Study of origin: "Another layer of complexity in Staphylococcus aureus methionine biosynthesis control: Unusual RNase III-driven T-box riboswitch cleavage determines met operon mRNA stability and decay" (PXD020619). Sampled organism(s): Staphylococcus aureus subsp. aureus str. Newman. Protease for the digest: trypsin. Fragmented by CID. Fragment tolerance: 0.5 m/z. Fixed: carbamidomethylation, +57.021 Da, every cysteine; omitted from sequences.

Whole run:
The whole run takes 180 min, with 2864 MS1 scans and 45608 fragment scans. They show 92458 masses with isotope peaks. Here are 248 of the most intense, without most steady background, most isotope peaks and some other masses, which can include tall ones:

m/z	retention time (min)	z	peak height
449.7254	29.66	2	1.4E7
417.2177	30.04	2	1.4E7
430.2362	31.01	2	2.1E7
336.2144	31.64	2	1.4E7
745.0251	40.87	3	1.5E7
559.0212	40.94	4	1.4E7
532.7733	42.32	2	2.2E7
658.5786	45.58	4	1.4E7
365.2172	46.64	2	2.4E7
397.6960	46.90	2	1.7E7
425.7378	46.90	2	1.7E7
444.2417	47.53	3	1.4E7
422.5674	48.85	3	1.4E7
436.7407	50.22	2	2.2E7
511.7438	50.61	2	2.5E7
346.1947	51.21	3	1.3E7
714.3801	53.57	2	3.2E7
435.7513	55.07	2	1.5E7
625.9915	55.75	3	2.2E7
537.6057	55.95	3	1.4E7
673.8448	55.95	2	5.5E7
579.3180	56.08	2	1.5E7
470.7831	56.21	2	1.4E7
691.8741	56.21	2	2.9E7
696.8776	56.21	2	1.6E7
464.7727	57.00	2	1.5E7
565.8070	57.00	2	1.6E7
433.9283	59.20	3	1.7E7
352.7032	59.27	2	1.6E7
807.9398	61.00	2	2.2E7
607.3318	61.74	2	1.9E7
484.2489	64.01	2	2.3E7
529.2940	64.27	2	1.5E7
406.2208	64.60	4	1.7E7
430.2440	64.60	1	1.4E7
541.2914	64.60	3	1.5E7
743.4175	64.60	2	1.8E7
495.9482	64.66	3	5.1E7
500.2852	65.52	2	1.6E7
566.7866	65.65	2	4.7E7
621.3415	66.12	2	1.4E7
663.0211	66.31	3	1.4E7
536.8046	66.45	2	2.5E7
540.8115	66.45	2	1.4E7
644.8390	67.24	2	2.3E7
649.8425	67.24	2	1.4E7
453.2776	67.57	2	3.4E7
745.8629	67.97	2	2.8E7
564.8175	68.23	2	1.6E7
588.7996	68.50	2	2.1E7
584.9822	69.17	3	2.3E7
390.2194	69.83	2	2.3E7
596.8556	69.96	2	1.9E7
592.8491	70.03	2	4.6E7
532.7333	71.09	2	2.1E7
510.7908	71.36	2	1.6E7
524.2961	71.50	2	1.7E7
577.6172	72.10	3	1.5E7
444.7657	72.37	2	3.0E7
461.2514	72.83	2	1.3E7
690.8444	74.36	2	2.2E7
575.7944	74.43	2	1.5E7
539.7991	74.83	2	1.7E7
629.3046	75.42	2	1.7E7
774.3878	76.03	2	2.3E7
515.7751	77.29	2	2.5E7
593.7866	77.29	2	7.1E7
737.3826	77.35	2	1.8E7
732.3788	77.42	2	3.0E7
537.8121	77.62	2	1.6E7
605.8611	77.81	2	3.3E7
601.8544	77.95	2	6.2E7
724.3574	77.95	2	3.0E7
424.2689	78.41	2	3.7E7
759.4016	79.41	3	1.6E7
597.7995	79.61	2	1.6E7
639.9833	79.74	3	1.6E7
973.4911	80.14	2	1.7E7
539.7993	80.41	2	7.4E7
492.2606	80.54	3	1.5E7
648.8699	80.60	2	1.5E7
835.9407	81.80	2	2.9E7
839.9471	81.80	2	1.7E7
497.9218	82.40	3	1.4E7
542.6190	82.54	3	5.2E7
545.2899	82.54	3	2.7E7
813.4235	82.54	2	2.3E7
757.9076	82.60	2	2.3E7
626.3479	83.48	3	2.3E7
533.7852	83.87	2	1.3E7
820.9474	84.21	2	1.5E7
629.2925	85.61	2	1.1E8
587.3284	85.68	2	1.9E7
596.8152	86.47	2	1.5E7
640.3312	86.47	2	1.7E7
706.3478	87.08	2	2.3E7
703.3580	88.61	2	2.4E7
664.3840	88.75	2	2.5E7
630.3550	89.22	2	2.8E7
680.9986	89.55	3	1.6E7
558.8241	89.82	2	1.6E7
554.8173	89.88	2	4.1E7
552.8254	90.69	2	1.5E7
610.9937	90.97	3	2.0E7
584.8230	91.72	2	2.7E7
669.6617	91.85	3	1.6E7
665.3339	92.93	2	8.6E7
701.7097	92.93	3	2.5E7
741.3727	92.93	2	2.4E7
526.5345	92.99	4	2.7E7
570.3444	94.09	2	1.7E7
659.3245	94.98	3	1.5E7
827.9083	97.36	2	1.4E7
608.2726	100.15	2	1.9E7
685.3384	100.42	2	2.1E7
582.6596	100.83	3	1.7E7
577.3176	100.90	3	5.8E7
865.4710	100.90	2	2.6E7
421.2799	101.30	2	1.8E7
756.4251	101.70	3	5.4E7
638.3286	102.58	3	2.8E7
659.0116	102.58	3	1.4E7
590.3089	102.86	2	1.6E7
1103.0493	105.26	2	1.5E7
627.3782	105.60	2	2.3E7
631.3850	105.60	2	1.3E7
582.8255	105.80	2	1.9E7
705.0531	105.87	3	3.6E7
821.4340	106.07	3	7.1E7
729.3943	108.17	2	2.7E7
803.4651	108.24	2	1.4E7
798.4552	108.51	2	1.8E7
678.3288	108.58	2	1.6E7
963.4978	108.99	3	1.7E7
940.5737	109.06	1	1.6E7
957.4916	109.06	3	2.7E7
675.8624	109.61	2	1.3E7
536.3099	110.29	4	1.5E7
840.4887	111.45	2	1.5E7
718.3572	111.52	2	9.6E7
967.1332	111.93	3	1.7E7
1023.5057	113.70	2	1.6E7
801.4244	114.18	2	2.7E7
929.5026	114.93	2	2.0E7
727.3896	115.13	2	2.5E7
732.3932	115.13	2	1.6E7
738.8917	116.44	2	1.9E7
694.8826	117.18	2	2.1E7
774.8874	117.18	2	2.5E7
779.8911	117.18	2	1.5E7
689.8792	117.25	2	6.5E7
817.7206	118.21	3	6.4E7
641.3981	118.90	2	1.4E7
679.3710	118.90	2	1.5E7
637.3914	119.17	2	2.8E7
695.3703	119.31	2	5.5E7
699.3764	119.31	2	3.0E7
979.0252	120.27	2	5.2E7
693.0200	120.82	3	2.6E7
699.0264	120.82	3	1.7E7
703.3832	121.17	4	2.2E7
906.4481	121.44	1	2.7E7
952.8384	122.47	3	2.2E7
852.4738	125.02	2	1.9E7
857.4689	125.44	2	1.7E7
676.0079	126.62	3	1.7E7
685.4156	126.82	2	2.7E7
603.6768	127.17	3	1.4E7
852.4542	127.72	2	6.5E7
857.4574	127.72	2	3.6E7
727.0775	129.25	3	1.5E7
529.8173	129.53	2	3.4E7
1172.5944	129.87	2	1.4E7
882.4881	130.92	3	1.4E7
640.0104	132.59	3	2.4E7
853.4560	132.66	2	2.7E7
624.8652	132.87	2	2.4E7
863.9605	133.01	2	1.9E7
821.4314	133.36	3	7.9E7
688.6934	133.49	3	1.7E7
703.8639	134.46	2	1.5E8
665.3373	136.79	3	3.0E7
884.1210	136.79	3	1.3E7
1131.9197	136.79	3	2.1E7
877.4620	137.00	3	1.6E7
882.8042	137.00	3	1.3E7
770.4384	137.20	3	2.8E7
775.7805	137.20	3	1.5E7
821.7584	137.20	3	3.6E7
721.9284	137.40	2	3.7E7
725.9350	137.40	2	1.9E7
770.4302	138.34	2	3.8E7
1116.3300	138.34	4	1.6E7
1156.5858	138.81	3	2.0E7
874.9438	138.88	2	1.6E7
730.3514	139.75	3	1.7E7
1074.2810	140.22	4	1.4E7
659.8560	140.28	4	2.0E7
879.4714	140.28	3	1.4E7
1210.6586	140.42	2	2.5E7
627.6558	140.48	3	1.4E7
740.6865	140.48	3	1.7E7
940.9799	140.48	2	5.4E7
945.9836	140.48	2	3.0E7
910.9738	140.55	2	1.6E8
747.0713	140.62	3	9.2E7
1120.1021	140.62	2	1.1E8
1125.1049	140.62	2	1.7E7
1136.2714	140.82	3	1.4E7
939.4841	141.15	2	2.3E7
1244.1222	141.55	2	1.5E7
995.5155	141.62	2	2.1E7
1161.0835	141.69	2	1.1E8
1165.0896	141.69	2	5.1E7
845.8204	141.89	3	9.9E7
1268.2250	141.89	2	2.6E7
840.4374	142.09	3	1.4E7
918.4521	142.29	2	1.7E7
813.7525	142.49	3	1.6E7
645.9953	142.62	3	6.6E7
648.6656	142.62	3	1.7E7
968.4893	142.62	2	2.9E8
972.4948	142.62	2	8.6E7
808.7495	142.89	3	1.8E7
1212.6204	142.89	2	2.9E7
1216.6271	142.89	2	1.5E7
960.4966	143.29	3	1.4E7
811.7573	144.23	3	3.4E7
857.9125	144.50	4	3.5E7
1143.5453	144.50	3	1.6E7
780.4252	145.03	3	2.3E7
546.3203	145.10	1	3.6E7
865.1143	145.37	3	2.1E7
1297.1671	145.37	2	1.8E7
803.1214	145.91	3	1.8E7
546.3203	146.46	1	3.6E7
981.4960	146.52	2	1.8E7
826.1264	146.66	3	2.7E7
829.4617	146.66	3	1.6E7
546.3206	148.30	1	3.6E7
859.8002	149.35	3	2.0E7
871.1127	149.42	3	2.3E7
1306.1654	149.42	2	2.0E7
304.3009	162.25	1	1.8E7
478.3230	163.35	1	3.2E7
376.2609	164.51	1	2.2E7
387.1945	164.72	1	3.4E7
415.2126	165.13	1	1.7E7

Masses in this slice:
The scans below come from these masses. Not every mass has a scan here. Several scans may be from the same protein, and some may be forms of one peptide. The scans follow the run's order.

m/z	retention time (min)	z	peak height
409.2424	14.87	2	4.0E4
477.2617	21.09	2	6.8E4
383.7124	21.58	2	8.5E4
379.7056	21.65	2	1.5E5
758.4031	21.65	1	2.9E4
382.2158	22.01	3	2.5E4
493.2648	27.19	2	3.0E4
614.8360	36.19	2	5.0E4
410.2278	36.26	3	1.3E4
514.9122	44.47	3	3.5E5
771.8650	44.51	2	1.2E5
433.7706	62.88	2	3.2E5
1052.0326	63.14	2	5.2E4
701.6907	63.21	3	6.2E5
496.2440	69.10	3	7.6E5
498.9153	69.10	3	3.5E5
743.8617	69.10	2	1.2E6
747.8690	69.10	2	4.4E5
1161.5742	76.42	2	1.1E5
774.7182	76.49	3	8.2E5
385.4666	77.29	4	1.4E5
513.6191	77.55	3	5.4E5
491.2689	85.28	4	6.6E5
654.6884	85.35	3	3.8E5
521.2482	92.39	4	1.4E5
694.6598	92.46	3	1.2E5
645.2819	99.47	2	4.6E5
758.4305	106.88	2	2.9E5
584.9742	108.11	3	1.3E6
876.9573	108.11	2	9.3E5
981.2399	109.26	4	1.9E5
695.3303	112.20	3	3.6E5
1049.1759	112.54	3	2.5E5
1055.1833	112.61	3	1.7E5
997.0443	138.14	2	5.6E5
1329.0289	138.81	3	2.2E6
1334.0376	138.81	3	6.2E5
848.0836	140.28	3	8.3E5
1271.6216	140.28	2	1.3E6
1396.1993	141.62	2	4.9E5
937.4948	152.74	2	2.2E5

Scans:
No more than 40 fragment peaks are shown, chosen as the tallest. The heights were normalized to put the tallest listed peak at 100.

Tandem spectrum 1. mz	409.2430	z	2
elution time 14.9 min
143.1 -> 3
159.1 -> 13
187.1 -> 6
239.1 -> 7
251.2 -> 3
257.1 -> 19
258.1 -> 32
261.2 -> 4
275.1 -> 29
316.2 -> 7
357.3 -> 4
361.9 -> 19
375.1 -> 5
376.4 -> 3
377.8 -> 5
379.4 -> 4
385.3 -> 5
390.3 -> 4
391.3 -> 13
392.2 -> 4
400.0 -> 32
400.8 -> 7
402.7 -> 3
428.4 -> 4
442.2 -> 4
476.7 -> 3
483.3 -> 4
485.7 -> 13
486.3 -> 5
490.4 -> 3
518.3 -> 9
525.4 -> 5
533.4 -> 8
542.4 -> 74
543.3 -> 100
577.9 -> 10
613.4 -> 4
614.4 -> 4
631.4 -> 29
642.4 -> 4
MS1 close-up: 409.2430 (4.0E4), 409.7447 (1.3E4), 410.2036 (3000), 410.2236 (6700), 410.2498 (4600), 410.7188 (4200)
Labelled peaks: 275.1 = y2, 390.3 = y3, 518.3 = y4, 631.4 = y5, 316.2 = y5++, 187.1 = b2, 428.4 = b4, 543.3 = b5, 257.1 = y2-H2O, 258.1 = y2-NH3, 613.4 = y5-H2O, 525.4 = b5-H2O, 159.1 = a2, 400.0 = p-H2O++
Candidate: SVLKDQK
Probability correct: 95%

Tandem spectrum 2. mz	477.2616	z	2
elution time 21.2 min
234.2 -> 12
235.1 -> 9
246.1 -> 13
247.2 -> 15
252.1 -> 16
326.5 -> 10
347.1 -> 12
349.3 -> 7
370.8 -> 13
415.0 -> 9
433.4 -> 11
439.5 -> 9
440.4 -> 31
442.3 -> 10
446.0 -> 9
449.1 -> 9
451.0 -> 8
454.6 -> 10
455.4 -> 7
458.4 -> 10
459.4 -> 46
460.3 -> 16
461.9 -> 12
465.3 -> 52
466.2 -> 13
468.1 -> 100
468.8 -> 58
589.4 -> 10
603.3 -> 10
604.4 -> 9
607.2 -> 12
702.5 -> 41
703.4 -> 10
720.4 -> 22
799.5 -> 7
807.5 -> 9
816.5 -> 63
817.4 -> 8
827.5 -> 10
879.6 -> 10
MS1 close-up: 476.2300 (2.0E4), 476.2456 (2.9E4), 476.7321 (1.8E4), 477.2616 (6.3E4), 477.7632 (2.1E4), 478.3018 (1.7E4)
Labelled peaks: 234.2 = y2, 589.4 = y5, 702.5 = y6, 816.5 = y7, 252.1 = b2, 607.2 = b5, 720.4 = b6, 807.5 = b7, 799.5 = y7-NH3, 347.1 = y3 or b3-H2O, 468.1 = p-H2O++, 703.4 = y6 13C, 817.4 = y7 13C
Candidate: HNLNQLSK
Probability correct: 99%

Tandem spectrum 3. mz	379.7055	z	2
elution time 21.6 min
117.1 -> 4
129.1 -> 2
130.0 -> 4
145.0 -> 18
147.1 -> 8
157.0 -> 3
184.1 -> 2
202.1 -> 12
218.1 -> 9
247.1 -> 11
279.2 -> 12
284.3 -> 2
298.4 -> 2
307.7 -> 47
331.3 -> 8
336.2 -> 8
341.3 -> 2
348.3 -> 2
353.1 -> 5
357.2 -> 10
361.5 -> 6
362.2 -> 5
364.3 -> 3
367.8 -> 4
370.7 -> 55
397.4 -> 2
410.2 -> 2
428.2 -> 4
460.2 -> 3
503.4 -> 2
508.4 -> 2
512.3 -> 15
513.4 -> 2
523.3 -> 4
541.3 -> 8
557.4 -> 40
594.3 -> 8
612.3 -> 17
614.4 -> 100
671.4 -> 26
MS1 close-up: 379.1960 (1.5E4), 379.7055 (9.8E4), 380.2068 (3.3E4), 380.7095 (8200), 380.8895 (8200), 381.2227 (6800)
Labelled peaks: 147.1 = y1, 218.1 = y2, 331.3 = y3, 460.2 = y4, 557.4 = y5, 279.2 = y5++, 614.4 = y6, 307.7 = y6++, 671.4 = y7, 336.2 = y7++, 145.0 = b2, 202.1 = b3, 428.2 = b5, 541.3 = b6, 612.3 = b7, 129.1 = y1-H2O, 130.0 = y1-NH3, 184.1 = b3-H2O, 410.2 = b5-H2O, 523.3 = b6-H2O, 594.3 = b7-H2O, 117.1 = a2, 370.7 = p-H2O++
Candidate: SGGPELAK
Probability correct: 99%

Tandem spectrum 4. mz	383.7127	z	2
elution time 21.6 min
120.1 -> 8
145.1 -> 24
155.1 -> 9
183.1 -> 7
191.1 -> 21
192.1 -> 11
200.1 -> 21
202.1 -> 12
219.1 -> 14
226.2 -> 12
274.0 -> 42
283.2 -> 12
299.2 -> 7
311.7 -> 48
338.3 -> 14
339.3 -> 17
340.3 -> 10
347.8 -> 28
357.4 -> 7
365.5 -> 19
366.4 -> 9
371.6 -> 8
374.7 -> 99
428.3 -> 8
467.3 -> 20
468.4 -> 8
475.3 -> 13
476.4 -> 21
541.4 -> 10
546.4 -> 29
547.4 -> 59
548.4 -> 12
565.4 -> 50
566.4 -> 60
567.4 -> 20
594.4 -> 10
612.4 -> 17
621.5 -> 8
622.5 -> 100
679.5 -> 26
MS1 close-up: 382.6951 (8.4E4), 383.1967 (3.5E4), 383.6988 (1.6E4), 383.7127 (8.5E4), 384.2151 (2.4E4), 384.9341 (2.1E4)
Compared with scan 3, the neutral mass is about 8.01 Da heavier. The peaks in common include that scan's b2, b3, b5, b6 and b7. Moved by the same mass, divided by the ion's charge: scan 3's y1 to 155.1, y2 to 226.2, y3 to 339.3, y5 to 565.4, y5++ to 283.2.
Labelled peaks: 155.1 = y1, 226.2 = y2, 339.3 = y3, 565.4 = y5, 283.2 = y5++, 622.5 = y6, 311.7 = y6++, 679.5 = y7, 145.1 = b2, 202.1 = b3, 299.2 = b4, 428.3 = b5, 541.4 = b6, 612.4 = b7, 594.4 = b7-H2O, 374.7 = p-H2O++
Candidate: SGGPELAK[+8.0142]
Probability correct: 99%

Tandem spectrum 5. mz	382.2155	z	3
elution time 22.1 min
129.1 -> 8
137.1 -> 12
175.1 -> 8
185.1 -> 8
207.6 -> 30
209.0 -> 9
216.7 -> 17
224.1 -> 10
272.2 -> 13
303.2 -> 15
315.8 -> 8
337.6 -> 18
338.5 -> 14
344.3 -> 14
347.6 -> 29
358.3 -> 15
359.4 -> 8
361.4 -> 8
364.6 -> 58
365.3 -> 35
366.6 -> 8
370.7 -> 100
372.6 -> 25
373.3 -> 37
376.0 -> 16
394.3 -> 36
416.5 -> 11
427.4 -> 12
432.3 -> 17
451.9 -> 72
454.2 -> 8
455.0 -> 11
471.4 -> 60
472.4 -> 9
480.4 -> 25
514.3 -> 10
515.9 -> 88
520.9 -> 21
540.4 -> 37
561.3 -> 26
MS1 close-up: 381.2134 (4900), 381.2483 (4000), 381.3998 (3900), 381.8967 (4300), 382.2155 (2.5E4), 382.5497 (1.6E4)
Labelled peaks: 175.1 = y1, 303.2 = y2, 432.3 = y3, 216.7 = y3++, 561.3 = y4, 394.3 = y6++, 451.9 = y7++, 515.9 = y8++, 358.3 = b3, 471.4 = b4, 454.2 = b4-NH3, 472.4 = b4 13C
Candidate: NKDILEEKR
Probability correct: 99%

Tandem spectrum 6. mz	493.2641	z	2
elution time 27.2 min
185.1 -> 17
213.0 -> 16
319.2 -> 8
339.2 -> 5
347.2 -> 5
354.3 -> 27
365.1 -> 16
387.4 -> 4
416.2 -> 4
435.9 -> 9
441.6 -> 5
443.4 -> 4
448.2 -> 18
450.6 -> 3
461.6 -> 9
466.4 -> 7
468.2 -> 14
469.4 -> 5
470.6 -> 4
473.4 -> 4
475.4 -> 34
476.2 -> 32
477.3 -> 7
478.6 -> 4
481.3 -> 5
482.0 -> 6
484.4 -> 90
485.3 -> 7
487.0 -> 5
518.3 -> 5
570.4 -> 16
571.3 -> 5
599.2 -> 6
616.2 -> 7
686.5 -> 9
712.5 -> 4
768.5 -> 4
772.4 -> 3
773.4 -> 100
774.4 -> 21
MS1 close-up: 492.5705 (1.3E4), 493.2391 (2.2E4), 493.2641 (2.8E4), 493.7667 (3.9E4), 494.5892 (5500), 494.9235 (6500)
Labelled peaks: 468.2 = y4, 773.4 = y7, 387.4 = y7++, 213.0 = b2, 518.3 = b5, 712.5 = b7, 185.1 = a2, 484.4 = p-H2O++, 469.4 = y4 13C, 774.4 = y7 13C
Candidate: VIASM[+15.9949]GHVR
Probability correct: 70%
Competing matches: other - 30%

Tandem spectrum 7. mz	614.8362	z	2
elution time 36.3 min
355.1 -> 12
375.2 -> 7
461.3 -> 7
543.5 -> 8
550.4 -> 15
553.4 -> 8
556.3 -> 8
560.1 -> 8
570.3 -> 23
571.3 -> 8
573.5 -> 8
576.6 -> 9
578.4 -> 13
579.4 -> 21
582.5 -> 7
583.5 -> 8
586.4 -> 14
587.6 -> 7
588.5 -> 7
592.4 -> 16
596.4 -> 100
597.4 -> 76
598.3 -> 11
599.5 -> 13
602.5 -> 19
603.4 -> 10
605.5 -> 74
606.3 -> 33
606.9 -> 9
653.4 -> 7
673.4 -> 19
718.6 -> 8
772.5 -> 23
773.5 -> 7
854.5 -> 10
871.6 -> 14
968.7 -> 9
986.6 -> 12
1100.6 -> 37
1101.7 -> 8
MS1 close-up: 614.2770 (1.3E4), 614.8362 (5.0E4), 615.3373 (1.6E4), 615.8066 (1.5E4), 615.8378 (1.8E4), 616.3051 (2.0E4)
Labelled peaks: 375.2 = y3, 673.4 = y6, 772.5 = y7, 871.6 = y8, 986.6 = y9, 1100.6 = y10, 556.3 = b5, 854.5 = b8, 968.7 = b9, 653.4 = b6-NH3, 605.5 = p-H2O++, 773.5 = y7 13C, 1101.7 = y10 13C
Candidate: KNDVVNALNNK
Probability correct: 99%

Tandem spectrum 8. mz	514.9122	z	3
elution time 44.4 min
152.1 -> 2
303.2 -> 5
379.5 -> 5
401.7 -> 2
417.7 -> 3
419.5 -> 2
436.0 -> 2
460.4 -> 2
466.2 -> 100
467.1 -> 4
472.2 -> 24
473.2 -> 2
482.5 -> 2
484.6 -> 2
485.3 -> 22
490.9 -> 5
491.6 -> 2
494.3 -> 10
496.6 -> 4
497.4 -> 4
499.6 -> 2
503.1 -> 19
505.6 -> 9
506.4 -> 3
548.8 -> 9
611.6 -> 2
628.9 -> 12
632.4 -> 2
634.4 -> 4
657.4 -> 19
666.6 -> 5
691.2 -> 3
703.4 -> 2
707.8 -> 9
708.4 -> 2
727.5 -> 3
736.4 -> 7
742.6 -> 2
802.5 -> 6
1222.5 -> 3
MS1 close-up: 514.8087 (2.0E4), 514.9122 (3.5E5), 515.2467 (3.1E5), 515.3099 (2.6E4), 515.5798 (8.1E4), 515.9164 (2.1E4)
Labelled peaks: 303.2 = y2, 152.1 = y2++, 634.4 = y5, 417.7 = y7++, 548.8 = y9++, 628.9 = y10++, 657.4 = y11++, 707.8 = y12++, 472.2 = y12+++, 736.4 = y13++, 466.2 = y12-H2O+++, 727.5 = y13-H2O++, 485.3 = y13-H2O+++, 691.2 = b7-H2O, 1222.5 = b12-H2O
Candidate: AGTGCYVSISEDKR
Probability correct: 99%

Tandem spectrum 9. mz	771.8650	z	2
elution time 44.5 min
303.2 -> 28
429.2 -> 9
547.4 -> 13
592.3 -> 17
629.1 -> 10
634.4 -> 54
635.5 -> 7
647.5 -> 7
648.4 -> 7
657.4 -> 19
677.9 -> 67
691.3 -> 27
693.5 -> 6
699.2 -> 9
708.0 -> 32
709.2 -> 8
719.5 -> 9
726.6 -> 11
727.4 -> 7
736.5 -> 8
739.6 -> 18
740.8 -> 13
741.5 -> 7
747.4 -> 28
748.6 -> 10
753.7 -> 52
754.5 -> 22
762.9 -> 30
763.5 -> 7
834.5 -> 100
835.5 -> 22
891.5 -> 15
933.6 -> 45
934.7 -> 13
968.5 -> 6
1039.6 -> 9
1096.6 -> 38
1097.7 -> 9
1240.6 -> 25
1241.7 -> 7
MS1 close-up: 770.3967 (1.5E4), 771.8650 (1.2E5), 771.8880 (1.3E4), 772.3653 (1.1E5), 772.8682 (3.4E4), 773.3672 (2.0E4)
Same neutral mass as scan 8, in a different charge state and at about the same time. Recurring here: that scan's y2, y5, y10++, y11++, y12++ and y13++.
Labelled peaks: 303.2 = y2, 547.4 = y4, 634.4 = y5, 747.4 = y6, 834.5 = y7, 933.6 = y8, 1096.6 = y9, 629.1 = y10++, 657.4 = y11++, 708.0 = y12++, 736.5 = y13++, 1240.6 = b12, 648.4 = y11-H2O++, 429.2 = b5-H2O, 592.3 = b6-H2O, 691.3 = b7-H2O, 891.5 = b9-H2O, 968.5 = a10, 762.9 = p-H2O++, 635.5 = y5 13C, 748.6 = y6 13C, 835.5 = y7 13C, 934.7 = y8 13C, 1097.7 = y9 13C, 1241.7 = b12 13C
Candidate: AGTGCYVSISEDKR
Probability correct: 99%

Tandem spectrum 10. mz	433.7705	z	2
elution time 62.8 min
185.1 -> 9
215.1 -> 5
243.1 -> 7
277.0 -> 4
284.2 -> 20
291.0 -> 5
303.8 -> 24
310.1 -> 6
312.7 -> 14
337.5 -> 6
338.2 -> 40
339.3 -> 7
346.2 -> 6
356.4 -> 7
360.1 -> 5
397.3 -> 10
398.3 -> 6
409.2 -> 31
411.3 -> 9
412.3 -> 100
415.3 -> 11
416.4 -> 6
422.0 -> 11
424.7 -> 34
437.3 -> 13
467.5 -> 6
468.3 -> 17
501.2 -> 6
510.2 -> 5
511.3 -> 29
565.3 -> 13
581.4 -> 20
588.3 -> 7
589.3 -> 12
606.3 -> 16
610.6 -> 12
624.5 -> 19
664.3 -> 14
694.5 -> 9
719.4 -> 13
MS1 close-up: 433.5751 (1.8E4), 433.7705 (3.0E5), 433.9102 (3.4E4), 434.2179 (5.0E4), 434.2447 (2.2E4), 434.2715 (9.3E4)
Labelled peaks: 185.1 = y1, 284.2 = y2, 412.3 = y3, 511.3 = y4, 624.5 = y5, 312.7 = y5++, 243.1 = b2, 356.4 = b3, 719.4 = y6-H2O, 338.2 = b3-H2O, 437.3 = b4-H2O, 565.3 = b5-H2O, 664.3 = b6-H2O, 215.1 = a2, 424.7 = p-H2O++
Candidate: ELLVQVR[+10.0083]
Probability correct: 99%

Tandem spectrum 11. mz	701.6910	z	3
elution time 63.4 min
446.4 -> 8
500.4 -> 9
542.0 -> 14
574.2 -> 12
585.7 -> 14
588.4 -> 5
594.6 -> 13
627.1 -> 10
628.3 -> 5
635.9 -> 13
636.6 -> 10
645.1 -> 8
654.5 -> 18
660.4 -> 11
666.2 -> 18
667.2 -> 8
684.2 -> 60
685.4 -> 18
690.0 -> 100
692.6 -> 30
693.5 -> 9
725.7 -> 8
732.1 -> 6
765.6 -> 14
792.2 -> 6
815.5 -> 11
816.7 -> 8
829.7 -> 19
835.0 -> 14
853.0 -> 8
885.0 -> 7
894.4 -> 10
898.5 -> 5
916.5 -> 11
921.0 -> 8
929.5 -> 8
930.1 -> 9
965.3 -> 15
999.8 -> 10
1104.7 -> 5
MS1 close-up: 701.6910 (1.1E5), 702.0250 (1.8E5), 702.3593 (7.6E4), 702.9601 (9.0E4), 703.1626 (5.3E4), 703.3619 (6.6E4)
Labelled peaks: 446.4 = y4, 574.2 = y5, 815.5 = y7, 916.5 = y8, 1104.7 = y10, 725.7 = y13++, 654.5 = b6, 500.4 = b9++, 645.1 = b12++, 765.6 = b14++, 829.7 = b15++, 894.4 = b16++, 929.5 = b17++, 965.3 = b18++, 542.0 = b10-H2O++, 635.9 = b12-H2O++, 692.6 = b13-H2O++, 885.0 = b16-H2O++, 594.6 = b11++ or y11-H2O++
Candidate: TRNPANPFTTSTLQQEAAR
Probability correct: 99%

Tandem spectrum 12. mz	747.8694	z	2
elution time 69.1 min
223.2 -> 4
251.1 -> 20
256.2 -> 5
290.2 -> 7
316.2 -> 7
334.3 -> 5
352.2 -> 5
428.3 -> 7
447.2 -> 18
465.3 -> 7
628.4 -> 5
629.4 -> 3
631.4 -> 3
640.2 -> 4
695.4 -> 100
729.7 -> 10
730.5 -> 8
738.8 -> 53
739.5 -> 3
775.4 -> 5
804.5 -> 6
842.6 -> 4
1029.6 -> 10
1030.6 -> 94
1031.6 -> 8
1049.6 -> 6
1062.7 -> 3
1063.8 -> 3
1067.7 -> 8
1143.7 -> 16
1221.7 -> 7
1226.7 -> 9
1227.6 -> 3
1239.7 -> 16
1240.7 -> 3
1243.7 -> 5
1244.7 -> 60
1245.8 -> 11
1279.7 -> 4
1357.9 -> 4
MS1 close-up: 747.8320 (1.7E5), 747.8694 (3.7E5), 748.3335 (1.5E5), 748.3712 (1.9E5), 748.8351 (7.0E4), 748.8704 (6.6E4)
Labelled peaks: 256.2 = y2, 428.3 = y4, 804.5 = y7, 1030.6 = y9, 1143.7 = y10, 1244.7 = y11, 1357.9 = y12, 251.1 = b2, 352.2 = b3, 465.3 = b4, 1067.7 = b9, 1239.7 = b11, 1226.7 = y11-H2O, 334.3 = b3-H2O, 447.2 = b4-H2O, 1049.6 = b9-H2O, 1221.7 = b11-H2O, 223.2 = a2, 738.8 = p-H2O++, 1031.6 = y9 13C, 1240.7 = b11 13C, 1245.8 = y11 13C
Candidate: HLTIPENFDGDTK[+8.0142]
Probability correct: 99%

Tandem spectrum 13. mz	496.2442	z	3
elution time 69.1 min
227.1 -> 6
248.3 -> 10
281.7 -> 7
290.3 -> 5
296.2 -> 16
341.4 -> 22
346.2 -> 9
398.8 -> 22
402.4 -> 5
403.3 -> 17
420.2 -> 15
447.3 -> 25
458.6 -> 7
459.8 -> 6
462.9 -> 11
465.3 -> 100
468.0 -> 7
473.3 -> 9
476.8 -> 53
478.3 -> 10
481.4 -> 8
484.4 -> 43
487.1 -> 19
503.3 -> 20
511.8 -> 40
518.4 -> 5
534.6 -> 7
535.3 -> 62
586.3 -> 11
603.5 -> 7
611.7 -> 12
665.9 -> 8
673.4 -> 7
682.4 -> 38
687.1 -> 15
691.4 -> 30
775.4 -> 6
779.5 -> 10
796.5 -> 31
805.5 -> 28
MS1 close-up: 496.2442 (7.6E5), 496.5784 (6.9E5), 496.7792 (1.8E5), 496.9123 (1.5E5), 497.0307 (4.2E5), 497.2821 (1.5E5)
Relative to scan 12, this peptide measures about 8.01 Da lighter. The peaks in common include that scan's b4. Shifted by that mass: scan 12's y2 to 248.3, y4 to 420.2, y7 to 796.5.
Labelled peaks: 248.3 = y2, 420.2 = y4, 535.3 = y5, 682.4 = y6, 796.5 = y7, 398.8 = y7++, 511.8 = y9++, 465.3 = b4, 281.7 = b5++, 691.4 = b6, 805.5 = b7, 476.8 = b8++, 447.3 = b4-H2O, 673.4 = b6-H2O, 468.0 = b8-H2O++, 346.2 = b6++ or y3-NH3, 403.3 = b7++ or y4-NH3
Candidate: HLTIPENFDGDTK
Probability correct: 99%

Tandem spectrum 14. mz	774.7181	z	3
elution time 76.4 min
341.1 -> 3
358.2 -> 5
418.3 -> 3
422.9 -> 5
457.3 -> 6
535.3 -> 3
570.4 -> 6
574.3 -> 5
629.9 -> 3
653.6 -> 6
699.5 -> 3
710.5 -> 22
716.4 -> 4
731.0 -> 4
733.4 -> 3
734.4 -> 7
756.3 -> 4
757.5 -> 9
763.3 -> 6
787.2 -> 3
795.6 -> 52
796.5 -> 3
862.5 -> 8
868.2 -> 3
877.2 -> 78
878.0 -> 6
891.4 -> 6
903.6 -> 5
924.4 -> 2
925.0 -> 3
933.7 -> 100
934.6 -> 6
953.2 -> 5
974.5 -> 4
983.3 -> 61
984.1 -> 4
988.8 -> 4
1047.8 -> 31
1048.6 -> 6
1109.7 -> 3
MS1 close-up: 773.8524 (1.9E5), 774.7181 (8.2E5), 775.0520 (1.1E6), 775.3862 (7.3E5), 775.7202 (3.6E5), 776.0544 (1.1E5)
Labelled peaks: 418.3 = y4, 574.3 = y6, 734.4 = y7, 862.5 = y8, 653.6 = y12++, 710.5 = y13++, 795.6 = y15++, 877.2 = y16++, 933.7 = y17++, 983.3 = y18++, 1047.8 = y19++, 358.2 = b3, 457.3 = b4, 570.4 = b5, 733.4 = b6, 953.2 = b17++, 341.1 = b3-NH3
Candidate: NNEVLYGINKEGEQCGVASLK
Probability correct: 99%

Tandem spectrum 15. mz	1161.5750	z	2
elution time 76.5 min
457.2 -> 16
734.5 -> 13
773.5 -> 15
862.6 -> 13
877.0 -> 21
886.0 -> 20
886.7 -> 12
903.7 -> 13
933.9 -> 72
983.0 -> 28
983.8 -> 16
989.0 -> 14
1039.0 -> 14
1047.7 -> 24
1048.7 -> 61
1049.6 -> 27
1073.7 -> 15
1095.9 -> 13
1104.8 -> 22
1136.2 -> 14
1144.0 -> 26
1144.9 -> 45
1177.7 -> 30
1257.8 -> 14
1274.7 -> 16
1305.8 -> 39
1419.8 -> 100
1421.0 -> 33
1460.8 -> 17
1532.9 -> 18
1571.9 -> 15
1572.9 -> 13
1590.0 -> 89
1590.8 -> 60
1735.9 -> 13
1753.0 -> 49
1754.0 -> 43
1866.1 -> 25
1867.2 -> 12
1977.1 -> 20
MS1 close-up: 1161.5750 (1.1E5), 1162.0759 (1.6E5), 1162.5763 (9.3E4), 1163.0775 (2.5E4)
Same neutral mass as scan 14, in a different charge state and at about the same time. Recurring here: scan 14's b4, y7, y8, y16++, y17++, y18++ and y19++.
Labelled peaks: 734.5 = y7, 862.6 = y8, 1048.7 = y10, 1177.7 = y11, 1305.8 = y12, 1419.8 = y13, 1532.9 = y14, 1590.0 = y15, 1753.0 = y16, 877.0 = y16++, 1866.1 = y17, 933.9 = y17++, 983.0 = y18++, 1047.7 = y19++, 1104.8 = y20++, 457.2 = b4, 903.7 = b8, 1274.7 = b11, 1460.8 = b13, 1735.9 = y16-NH3, 773.5 = b7-NH3, 886.7 = b8-NH3, 1257.8 = b11-NH3, 1571.9 = y15-H2O or b14-NH3, 1049.6 = y10 13C, 1421.0 = y13 13C, 1590.8 = y15 13C, 1754.0 = y16 13C, 1867.2 = y17 13C
Candidate: NNEVLYGINKEGEQCGVASLK
Probability correct: 99%

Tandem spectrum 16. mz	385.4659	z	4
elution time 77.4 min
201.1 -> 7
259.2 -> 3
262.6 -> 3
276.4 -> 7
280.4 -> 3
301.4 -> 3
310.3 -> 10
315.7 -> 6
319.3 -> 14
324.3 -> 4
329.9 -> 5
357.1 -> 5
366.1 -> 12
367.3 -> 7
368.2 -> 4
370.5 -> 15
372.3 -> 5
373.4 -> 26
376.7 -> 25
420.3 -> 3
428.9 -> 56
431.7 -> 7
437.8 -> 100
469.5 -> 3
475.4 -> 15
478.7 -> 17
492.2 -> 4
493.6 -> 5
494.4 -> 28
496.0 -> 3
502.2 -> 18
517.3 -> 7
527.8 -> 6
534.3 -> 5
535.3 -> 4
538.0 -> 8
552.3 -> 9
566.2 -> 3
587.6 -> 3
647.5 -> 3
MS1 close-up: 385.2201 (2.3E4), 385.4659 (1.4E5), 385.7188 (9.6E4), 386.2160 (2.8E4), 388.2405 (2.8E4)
Labelled peaks: 502.2 = y4, 494.4 = y8++, 538.0 = y9++, 587.6 = y10++, 475.4 = y12+++, 366.1 = b3, 552.3 = b5, 428.9 = y7-H2O++, 201.1 = a2, 373.4 = y3 or y6++, 437.8 = y7++ or y11+++
Candidate: DLHVSIEDKEILK
Probability correct: 99%

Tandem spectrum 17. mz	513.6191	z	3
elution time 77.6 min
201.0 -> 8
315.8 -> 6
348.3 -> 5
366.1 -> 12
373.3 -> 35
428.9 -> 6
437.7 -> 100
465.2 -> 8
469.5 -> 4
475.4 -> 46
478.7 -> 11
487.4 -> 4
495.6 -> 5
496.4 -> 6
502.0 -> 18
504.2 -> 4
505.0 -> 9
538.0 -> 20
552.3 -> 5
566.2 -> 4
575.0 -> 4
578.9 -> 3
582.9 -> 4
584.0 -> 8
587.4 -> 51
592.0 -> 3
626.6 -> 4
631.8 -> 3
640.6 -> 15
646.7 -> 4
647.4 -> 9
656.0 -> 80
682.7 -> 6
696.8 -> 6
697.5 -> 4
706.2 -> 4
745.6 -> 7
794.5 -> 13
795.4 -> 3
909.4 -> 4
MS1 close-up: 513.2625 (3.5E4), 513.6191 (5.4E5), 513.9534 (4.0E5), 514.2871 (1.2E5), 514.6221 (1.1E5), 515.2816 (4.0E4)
Same neutral mass as scan 16, in a different charge state and at about the same time. Shared peaks include that scan's b3, b5, y4, y9++, y10++ and y12+++.
Labelled peaks: 373.3 = y3, 502.0 = y4, 315.8 = y5++, 745.6 = y6, 538.0 = y9++, 587.4 = y10++, 656.0 = y11++, 475.4 = y12+++, 366.1 = b3, 465.2 = b4, 552.3 = b5, 794.5 = b7, 909.4 = b8, 584.0 = b10++, 640.6 = b11++, 696.8 = b12++, 348.3 = b3-H2O, 437.7 = y7++ or y11+++, 795.4 = b7 13C
Candidate: DLHVSIEDKEILK
Probability correct: 99%

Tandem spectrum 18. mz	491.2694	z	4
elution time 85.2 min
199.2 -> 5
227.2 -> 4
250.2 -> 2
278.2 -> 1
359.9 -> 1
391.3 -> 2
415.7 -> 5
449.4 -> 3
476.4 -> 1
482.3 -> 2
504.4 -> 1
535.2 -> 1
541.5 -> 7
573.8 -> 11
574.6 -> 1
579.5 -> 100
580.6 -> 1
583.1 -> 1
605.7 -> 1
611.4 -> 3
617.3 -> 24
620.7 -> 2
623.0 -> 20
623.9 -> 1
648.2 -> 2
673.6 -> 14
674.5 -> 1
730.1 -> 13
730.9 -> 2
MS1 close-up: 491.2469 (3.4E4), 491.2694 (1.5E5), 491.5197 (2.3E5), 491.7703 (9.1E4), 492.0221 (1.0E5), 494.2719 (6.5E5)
Labelled peaks: 623.0 = y11++, 415.7 = y11+++, 673.6 = y12++, 449.4 = y12+++, 730.1 = y13++, 541.5 = y14+++, 227.2 = b2, 199.2 = a2, 579.5 = b10++ or y15+++, 617.3 = b5 or y16+++
Candidate: LLNYITPDKVHVMYAGK
Probability correct: 99%

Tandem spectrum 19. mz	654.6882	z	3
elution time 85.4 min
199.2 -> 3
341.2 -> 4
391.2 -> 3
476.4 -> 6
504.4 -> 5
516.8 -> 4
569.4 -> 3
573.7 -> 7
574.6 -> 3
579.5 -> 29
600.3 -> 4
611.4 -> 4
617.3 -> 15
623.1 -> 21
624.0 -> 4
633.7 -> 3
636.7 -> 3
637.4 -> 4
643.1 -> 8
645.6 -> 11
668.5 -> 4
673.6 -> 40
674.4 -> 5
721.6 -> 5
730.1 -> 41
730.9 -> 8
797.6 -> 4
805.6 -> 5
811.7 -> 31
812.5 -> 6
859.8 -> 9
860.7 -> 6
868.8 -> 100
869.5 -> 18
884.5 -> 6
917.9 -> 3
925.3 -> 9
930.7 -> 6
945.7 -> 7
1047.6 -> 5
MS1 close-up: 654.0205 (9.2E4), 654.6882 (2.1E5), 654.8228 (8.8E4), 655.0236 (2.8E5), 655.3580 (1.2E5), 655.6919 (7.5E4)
The same neutral mass as scan 18, at another charge and at about the same time. Shared peaks include scan 18's y11++, y12++ and y13++.
Labelled peaks: 569.4 = y5, 668.5 = y6, 805.6 = y7, 516.8 = y9++, 623.1 = y11++, 673.6 = y12++, 730.1 = y13++, 811.7 = y14++, 868.8 = y15++, 925.3 = y16++, 341.2 = b3, 504.4 = b4, 930.7 = b8, 859.8 = y15-H2O++, 797.6 = b7-H2O, 199.2 = a2, 579.5 = b10++ or y15+++, 617.3 = b5 or y16+++
Candidate: LLNYITPDKVHVMYAGK
Probability correct: 99%

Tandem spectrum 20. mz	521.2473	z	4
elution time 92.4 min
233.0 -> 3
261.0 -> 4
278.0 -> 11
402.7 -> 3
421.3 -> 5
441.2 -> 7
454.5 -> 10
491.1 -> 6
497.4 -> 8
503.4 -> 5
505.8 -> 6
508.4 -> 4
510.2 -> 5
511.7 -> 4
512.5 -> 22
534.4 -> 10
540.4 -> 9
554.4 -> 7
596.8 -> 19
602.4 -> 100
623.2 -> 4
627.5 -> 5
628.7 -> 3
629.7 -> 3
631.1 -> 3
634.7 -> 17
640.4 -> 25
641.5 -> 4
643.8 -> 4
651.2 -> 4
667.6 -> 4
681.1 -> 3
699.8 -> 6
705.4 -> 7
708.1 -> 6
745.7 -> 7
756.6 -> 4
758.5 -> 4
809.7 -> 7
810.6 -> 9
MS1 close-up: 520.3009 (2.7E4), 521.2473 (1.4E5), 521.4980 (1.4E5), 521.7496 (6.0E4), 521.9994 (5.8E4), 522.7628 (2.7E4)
Labelled peaks: 441.2 = y3, 554.4 = y4, 667.6 = y5, 454.5 = y11+++, 497.4 = y12+++, 540.4 = y13+++, 602.4 = y14+++, 640.4 = y15+++, 643.8 = b10++, 261.0 = b2-NH3, 278.0 = b2 or y4++
Candidate: YNWEEVHQEAEILEHR
Probability correct: 99%

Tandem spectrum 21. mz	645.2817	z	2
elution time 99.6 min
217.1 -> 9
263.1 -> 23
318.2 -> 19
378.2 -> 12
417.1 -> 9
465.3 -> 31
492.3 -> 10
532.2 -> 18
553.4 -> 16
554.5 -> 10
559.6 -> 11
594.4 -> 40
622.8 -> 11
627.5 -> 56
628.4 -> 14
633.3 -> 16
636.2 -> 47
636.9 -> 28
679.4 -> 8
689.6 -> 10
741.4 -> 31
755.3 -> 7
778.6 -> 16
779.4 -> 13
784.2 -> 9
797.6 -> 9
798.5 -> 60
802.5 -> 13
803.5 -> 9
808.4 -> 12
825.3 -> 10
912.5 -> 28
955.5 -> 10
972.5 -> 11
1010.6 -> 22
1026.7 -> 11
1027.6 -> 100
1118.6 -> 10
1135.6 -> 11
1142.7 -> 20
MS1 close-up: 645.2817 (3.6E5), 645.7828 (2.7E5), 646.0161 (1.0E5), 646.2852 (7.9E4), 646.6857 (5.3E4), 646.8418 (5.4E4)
Labelled peaks: 318.2 = y2, 465.3 = y3, 594.4 = y4, 741.4 = y5, 798.5 = y6, 912.5 = y7, 1027.6 = y8, 1142.7 = y9, 263.1 = b2, 378.2 = b3, 492.3 = b4, 825.3 = b7, 972.5 = b8, 1135.6 = b9, 532.2 = b5-NH3, 679.4 = b6-NH3, 808.4 = b7-NH3, 955.5 = b8-NH3, 636.2 = p-H2O++
Candidate: FDDNGFEFYK[+8.0142]
Probability correct: 99%

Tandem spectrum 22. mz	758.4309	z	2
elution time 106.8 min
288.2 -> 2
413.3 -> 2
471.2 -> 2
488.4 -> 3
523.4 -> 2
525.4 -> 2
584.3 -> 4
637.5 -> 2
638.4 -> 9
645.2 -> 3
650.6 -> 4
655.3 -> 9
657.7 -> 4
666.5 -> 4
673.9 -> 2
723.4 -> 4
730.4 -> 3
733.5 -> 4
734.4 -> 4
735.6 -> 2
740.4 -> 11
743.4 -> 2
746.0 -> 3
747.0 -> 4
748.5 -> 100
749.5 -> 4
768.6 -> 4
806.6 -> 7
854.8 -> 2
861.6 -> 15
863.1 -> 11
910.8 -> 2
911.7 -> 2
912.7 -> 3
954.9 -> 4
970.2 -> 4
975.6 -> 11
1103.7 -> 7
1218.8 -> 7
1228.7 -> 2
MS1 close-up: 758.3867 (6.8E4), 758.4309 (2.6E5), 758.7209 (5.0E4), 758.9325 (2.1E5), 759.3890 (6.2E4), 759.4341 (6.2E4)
Labelled peaks: 288.2 = y2, 488.4 = y4, 748.5 = y6, 861.6 = y7, 975.6 = y8, 1103.7 = y9, 1218.8 = y10, 666.5 = y11++, 413.3 = b4, 655.3 = b6, 768.6 = b7, 1228.7 = b11, 523.4 = b5-H2O, 637.5 = b6-H2O, 638.4 = b6-NH3
Candidate: LAIDQNIPYTVLR
Probability correct: 50%
Competing matches: IAIDQNIPYTVLR - 50%

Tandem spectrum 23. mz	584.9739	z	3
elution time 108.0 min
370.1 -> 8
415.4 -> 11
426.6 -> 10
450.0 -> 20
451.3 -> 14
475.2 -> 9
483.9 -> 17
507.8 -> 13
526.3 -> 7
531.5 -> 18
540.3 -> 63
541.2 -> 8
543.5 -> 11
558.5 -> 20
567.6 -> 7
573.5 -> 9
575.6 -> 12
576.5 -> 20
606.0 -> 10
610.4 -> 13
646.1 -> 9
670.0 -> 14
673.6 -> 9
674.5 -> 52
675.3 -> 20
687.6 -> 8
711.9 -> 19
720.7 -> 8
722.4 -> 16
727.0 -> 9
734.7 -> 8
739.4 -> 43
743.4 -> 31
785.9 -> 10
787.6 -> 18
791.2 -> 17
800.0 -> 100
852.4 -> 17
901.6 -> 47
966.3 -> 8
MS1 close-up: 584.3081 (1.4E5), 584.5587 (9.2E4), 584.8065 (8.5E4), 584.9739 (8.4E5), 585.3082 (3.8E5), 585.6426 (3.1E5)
Labelled peaks: 415.4 = y3, 543.5 = y4, 674.5 = y5, 787.6 = y6, 901.6 = y7, 451.3 = y7++, 507.8 = y8++, 610.4 = b5, 739.4 = b6, 852.4 = b7, 483.9 = b8++, 540.3 = b9++, 606.0 = b10++, 670.0 = b11++, 743.4 = b12++, 800.0 = b13++, 526.3 = y4-NH3, 720.7 = y12-H2O++, 722.4 = b6-NH3, 531.5 = b9-H2O++, 791.2 = b13-H2O++
Candidate: R[+10.0083]EEGQEINLMQFIK[+8.0142]
Probability correct: 99%

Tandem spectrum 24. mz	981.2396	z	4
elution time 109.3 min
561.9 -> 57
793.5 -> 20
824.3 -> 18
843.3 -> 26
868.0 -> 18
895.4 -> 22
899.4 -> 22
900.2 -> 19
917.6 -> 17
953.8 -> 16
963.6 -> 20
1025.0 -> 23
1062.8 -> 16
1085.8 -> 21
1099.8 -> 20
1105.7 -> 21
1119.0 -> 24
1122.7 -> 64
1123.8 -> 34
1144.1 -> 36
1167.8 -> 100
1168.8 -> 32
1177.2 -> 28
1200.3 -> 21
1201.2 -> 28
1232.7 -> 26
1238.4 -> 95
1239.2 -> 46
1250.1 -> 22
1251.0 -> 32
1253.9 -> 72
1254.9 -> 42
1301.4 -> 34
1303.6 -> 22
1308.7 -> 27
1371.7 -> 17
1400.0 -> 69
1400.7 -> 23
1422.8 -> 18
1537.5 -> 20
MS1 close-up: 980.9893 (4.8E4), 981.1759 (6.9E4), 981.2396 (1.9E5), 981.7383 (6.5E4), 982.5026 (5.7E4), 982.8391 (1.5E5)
Labelled peaks: 1119.0 = b21++, 1301.4 = b24++, 1303.6 = y12-NH3, 1400.7 = b26-H2O++, 793.5 = b15++ or y14++
Candidate: RTPVIAVDAPAQHTQLHATDITQHDTEVDNVDNTAK
Probability correct: 60%
Competing matches: other - 40%

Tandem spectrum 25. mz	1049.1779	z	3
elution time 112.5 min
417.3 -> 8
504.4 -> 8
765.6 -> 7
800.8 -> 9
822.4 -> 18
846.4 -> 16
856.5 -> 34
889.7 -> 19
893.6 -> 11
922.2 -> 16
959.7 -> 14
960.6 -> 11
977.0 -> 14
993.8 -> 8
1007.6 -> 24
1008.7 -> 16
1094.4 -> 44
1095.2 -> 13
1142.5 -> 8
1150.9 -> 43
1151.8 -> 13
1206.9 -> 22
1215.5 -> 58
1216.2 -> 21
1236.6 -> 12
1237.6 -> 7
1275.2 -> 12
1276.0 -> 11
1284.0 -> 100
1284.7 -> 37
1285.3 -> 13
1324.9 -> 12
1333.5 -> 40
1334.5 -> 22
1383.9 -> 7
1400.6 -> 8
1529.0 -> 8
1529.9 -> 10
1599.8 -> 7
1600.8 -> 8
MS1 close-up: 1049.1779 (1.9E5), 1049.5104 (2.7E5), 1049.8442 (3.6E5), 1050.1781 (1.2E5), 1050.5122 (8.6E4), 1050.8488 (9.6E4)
Labelled peaks: 417.3 = y3, 822.4 = y6, 1007.6 = y8, 504.4 = y8++, 1236.6 = y10, 1599.8 = y13, 893.6 = y15++, 993.8 = y17++, 1094.4 = y19++, 1150.9 = y20++, 1215.5 = y21++, 1284.0 = y22++, 856.5 = y22+++, 1333.5 = y23++, 922.2 = y24+++, 846.4 = b7, 959.7 = b8, 1600.8 = b15-NH3, 1008.7 = y8 13C, 1237.6 = y10 13C
Candidate: FAYVVHELSNTVSVAEYNDGKFEELER
Probability correct: 99%

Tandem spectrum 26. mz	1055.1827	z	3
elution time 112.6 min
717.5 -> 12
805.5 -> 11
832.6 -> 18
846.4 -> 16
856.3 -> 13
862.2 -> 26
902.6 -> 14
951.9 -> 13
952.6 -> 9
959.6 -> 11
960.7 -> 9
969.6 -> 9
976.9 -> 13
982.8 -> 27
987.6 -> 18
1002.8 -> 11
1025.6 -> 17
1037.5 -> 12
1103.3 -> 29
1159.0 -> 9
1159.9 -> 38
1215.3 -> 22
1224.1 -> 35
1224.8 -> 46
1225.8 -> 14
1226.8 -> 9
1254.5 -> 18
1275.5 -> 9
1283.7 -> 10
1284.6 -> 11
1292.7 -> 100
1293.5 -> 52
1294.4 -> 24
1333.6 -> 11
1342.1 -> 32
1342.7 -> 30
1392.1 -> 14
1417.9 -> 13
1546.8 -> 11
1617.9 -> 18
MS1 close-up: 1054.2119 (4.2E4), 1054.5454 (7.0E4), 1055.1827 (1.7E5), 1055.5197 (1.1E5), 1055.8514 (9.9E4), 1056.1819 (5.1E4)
Relative to scan 25, the neutral mass is about 18.01 Da heavier. Shared peaks include scan 25's b7 and b8. Shifted by that mass, divided by the ion's charge: that scan's y8 to 1025.6, y10 to 1254.5, y15++ to 902.6, y17++ to 1002.8, y19++ to 1103.3.
Labelled peaks: 832.6 = y6, 1025.6 = y8, 1254.5 = y10, 1417.9 = y11, 902.6 = y15++, 951.9 = y16++, 1002.8 = y17++, 1103.3 = y19++, 1159.9 = y20++, 1224.1 = y21++, 1292.7 = y22++, 1342.1 = y23++, 1392.1 = y24++, 982.8 = y25+++, 717.5 = b6, 846.4 = b7, 959.6 = b8, 1215.3 = y21-H2O++, 1546.8 = y12 or b14, 1617.9 = b15 or y13
Candidate: FAYVVHELSNTVSVAEYNDGK[+8.0142]FEELER[+10.0083]
Probability correct: 99%

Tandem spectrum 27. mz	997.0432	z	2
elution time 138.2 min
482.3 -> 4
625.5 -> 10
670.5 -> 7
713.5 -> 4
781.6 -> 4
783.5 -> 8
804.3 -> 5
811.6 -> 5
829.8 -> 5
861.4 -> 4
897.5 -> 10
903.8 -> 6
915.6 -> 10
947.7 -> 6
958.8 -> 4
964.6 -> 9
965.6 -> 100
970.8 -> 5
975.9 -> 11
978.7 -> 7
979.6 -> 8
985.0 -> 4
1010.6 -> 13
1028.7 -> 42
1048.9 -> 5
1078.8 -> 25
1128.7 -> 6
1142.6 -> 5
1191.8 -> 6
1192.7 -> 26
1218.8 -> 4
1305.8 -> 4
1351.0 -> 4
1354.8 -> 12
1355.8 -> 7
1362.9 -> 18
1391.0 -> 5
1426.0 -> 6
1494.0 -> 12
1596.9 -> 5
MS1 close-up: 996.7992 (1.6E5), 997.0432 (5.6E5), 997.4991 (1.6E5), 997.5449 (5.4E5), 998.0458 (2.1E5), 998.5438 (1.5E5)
Labelled peaks: 625.5 = y5, 781.6 = y7, 965.6 = y9, 1078.8 = y10, 1192.7 = y11, 1305.8 = y12, 1362.9 = y13, 1494.0 = y14, 915.6 = b9, 1028.7 = b10, 1596.9 = b16, 947.7 = y9-H2O, 482.3 = b5-H2O, 670.5 = b7-H2O, 783.5 = b8-H2O, 897.5 = b9-H2O, 1010.6 = b10-H2O
Candidate: TVDALMGLNLPSGVDIEIK[+8.0142]
Probability correct: 99%

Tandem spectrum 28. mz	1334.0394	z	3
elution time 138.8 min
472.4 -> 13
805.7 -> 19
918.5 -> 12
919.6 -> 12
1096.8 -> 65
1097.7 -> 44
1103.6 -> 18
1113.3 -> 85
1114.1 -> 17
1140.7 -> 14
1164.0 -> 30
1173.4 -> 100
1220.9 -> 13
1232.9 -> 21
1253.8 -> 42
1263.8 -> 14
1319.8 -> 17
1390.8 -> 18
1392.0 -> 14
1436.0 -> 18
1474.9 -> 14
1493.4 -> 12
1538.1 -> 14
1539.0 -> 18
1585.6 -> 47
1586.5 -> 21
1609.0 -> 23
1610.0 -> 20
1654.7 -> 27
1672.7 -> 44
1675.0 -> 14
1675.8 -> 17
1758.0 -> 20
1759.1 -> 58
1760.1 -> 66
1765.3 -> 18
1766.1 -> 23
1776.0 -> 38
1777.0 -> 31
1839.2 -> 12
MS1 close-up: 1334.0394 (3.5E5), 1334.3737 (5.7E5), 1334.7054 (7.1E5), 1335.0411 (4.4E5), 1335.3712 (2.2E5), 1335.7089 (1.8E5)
Labelled peaks: 472.4 = y4, 1096.8 = y10, 1232.9 = y11, 1319.8 = y12, 1390.8 = y13, 1538.1 = y14, 1609.0 = y15, 918.5 = y18++, 1113.3 = y21++, 1164.0 = y22++, 1263.8 = y24++, 919.6 = y26+++, 1585.6 = y30++, 1759.1 = y33++, 1173.4 = y33+++, 1474.9 = b14, 1675.0 = b16, 1776.0 = b17, 1765.3 = b34++, 1758.0 = b17-H2O, 1097.7 = y10 13C, 1392.0 = y13 13C, 1610.0 = y15 13C, 1675.8 = b16 13C, 1777.0 = b17 13C
Candidate: LEAGLPLHGQDLTESITPYEGGIAFASK[+8.0142]PLIDADFIGK[+8.0142]
Probability correct: 90%

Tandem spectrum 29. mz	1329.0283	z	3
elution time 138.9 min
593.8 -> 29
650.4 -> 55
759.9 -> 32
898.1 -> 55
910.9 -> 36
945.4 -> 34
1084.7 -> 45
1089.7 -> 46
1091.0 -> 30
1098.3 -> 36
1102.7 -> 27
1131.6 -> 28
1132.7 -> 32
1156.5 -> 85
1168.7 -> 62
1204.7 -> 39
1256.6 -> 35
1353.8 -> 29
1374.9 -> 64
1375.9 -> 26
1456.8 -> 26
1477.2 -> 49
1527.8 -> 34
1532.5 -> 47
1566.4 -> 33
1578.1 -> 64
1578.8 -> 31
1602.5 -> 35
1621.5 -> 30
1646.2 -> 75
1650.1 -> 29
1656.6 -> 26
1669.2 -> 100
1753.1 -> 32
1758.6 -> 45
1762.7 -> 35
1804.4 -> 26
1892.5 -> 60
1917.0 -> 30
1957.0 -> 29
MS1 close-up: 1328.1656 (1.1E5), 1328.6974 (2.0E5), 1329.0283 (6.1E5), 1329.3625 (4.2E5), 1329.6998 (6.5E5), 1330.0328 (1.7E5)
Labelled peaks: 650.4 = y6, 1374.9 = y13, 910.9 = y18++, 1646.2 = y31++, 1131.6 = b11, 1456.8 = b14-H2O, 1102.7 = b21-H2O++, 1375.9 = y13 13C
Candidate: LEAGLPLHGQDLTESITPYEGGIAFASKPLIDADFIGK via the M+1 peak
Probability correct: 55%
Competing matches: other - 45%

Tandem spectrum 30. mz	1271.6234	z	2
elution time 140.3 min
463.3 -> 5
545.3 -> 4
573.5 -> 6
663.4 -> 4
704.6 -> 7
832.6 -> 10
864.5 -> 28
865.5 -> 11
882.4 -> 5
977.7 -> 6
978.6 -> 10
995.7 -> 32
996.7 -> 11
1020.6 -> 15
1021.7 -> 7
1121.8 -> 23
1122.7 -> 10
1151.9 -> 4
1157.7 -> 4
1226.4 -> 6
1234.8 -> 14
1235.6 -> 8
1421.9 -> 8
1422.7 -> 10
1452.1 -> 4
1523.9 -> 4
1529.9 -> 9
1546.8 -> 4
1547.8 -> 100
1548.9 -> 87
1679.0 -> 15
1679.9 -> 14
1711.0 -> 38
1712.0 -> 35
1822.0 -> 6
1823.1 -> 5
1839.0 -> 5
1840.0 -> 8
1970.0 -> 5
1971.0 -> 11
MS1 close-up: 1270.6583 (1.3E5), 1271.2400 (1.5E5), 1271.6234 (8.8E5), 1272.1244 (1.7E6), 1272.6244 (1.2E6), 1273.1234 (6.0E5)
Labelled peaks: 463.3 = y3, 864.5 = y7, 1020.6 = y9, 1121.8 = y10, 1234.8 = y11, 1547.8 = y14, 1711.0 = y15, 1839.0 = y16, 1970.0 = y17, 573.5 = b6, 704.6 = b7, 832.6 = b8, 995.7 = b9, 1421.9 = b13, 1679.0 = b16, 1529.9 = y14-H2O, 1822.0 = y16-NH3, 977.7 = b9-H2O, 978.6 = b9-NH3, 865.5 = y7 13C, 996.7 = b9 13C, 1021.7 = y9 13C, 1122.7 = y10 13C, 1235.6 = y11 13C, 1548.9 = y14 13C, 1679.9 = b16 13C, 1712.0 = y15 13C, 1823.1 = y16-NH3 13C
Candidate: AGLFLAMQYPSEITGVTNADFMR[+10.0083]
Probability correct: 90%

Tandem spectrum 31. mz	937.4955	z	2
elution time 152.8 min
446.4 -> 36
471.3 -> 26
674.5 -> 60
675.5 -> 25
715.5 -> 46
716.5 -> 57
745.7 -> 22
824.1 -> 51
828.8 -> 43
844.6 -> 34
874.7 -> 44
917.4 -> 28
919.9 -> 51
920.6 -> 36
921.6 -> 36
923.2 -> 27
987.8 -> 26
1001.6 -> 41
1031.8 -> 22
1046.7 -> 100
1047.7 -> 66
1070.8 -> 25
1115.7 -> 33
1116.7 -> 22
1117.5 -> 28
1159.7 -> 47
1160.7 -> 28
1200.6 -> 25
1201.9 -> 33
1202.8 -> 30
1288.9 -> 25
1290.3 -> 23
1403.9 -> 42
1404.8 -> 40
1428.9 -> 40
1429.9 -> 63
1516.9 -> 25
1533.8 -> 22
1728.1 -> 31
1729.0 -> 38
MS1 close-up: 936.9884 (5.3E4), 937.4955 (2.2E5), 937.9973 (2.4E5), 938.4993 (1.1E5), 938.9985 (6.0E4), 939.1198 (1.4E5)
Labelled peaks: 446.4 = y4, 674.5 = y6, 844.6 = y8, 1046.7 = y10, 1159.7 = y11, 1288.9 = y12, 1403.9 = y13, 1516.9 = y14, 471.3 = b4, 715.5 = b6, 828.8 = b7, 1200.6 = b11, 1428.9 = b13, 1728.1 = b16, 675.5 = y6 13C, 1047.7 = y10 13C, 1160.7 = y11 13C, 1404.8 = y13 13C, 1729.0 = b16 13C
Candidate: [+26.0157]-FAILDEIDSGLDIDALK
Probability correct: 80%
Competing matches: other - 20%

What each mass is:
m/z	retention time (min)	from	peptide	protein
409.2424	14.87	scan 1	SVLKDQK	gcvT
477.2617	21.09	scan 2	HNLNQLSK	YhaN AAA domain-containing protein (A0A0H3K8Z9)
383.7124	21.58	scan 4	SGGPELAK[+8.0142]	sufC
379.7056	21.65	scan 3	SGGPELAK	sufC
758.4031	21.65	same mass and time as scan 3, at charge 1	SGGPELAK	sufC
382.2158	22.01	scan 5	NKDILEEKR	YhaN AAA domain-containing protein (A0A0H3K8Z9)
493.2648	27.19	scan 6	VIASM[+15.9949]GHVR (uncertain)	topA, if the peptide is right
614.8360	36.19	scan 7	KNDVVNALNNK	Pyridine nucleotide-disulfide oxidoreductase (A0A0H3KB76)
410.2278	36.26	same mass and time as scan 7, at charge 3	KNDVVNALNNK	Pyridine nucleotide-disulfide oxidoreductase (A0A0H3KB76)
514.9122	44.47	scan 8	AGTGCYVSISEDKR	SAV1921
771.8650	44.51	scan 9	AGTGCYVSISEDKR	SAV1921
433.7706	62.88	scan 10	ELLVQVR[+10.0083]	gcvT
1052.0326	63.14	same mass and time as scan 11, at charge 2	TRNPANPFTTSTLQQEAAR	topA
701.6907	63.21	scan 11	TRNPANPFTTSTLQQEAAR	topA
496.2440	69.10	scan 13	HLTIPENFDGDTK	SAV1921
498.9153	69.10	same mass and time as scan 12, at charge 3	HLTIPENFDGDTK[+8.0142]	SAV1921
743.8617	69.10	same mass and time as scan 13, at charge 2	HLTIPENFDGDTK	SAV1921
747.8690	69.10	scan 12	HLTIPENFDGDTK[+8.0142]	SAV1921
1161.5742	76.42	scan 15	NNEVLYGINKEGEQCGVASLK	SAV1921
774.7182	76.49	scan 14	NNEVLYGINKEGEQCGVASLK	SAV1921
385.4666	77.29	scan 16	DLHVSIEDKEILK	sufC
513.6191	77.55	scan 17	DLHVSIEDKEILK	sufC
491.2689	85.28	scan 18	LLNYITPDKVHVMYAGK	sufC
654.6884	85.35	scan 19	LLNYITPDKVHVMYAGK	sufC
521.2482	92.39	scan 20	YNWEEVHQEAEILEHR	feoA
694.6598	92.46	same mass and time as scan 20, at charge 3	YNWEEVHQEAEILEHR	feoA
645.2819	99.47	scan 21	FDDNGFEFYK[+8.0142]	SAV1921
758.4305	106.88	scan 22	LAIDQNIPYTVLR (I or L uncertain)	Pyridine nucleotide-disulfide oxidoreductase (A0A0H3KB76)
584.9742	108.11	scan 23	R[+10.0083]EEGQEINLMQFIK[+8.0142]	sufC
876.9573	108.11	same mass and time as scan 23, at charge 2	R[+10.0083]EEGQEINLMQFIK[+8.0142]	sufC
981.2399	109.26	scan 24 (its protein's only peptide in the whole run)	RTPVIAVDAPAQHTQLHATDITQHDTEVDNVDNTAK (uncertain)	manP, if the peptide is right (rests on one peptide)
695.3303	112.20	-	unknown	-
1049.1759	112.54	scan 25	FAYVVHELSNTVSVAEYNDGKFEELER	SAV1921
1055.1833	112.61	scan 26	FAYVVHELSNTVSVAEYNDGK[+8.0142]FEELER[+10.0083]	SAV1921
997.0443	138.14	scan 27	TVDALMGLNLPSGVDIEIK[+8.0142]	rpsJ
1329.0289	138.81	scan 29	LEAGLPLHGQDLTESITPYEGGIAFASKPLIDADFIGK via the M+1 peak (uncertain)	gcvT, if the peptide is right
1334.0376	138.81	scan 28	LEAGLPLHGQDLTESITPYEGGIAFASK[+8.0142]PLIDADFIGK[+8.0142]	gcvT
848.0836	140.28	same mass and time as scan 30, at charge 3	AGLFLAMQYPSEITGVTNADFMR[+10.0083]	sufC
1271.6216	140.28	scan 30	AGLFLAMQYPSEITGVTNADFMR[+10.0083]	sufC
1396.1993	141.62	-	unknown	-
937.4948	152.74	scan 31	[+26.0157]-FAILDEIDSGLDIDALK (uncertain)	sufC, if the peptide is right

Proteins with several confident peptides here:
- Scans 1, 10 and 28: 3 peptides of Aminomethyltransferase (gcvT, A6QH81). These scans cover residues 233-277 and 341-347 of its 363 residues. Scan 29 may belong here too.
- Scans 2 and 5: 2 peptides of YhaN AAA domain-containing protein (NWMN_1735, A0A0H3K8Z9). These scans cover residues 227-234 and 557-565 of its 978 residues.
- Scans 3, 4, 16, 17, 18, 19, 23 and 30: 5 peptides of FeS assembly ATPase SufC (sufC, A0A0H3K7Q2). These scans cover residues 9-21, 81-103, 110-123, 208-224 and 228-235 of its 253 residues. Scan 31 may belong here too.
- Scans 7 and 22: 2 peptides of Pyridine nucleotide-disulfide oxidoreductase (NWMN_0557, A0A0H3KB76). These scans cover residues 71-81 and 409-421 of its 440 residues.
- Scans 8, 9, 12, 13, 14, 15, 21, 25 and 26: 5 peptides of Uncharacterized protein SAV1921 (SAV1921, Q99SW6). These scans cover residues 47-67, 85-98, 173-182 and 203-242 of its 342 residues.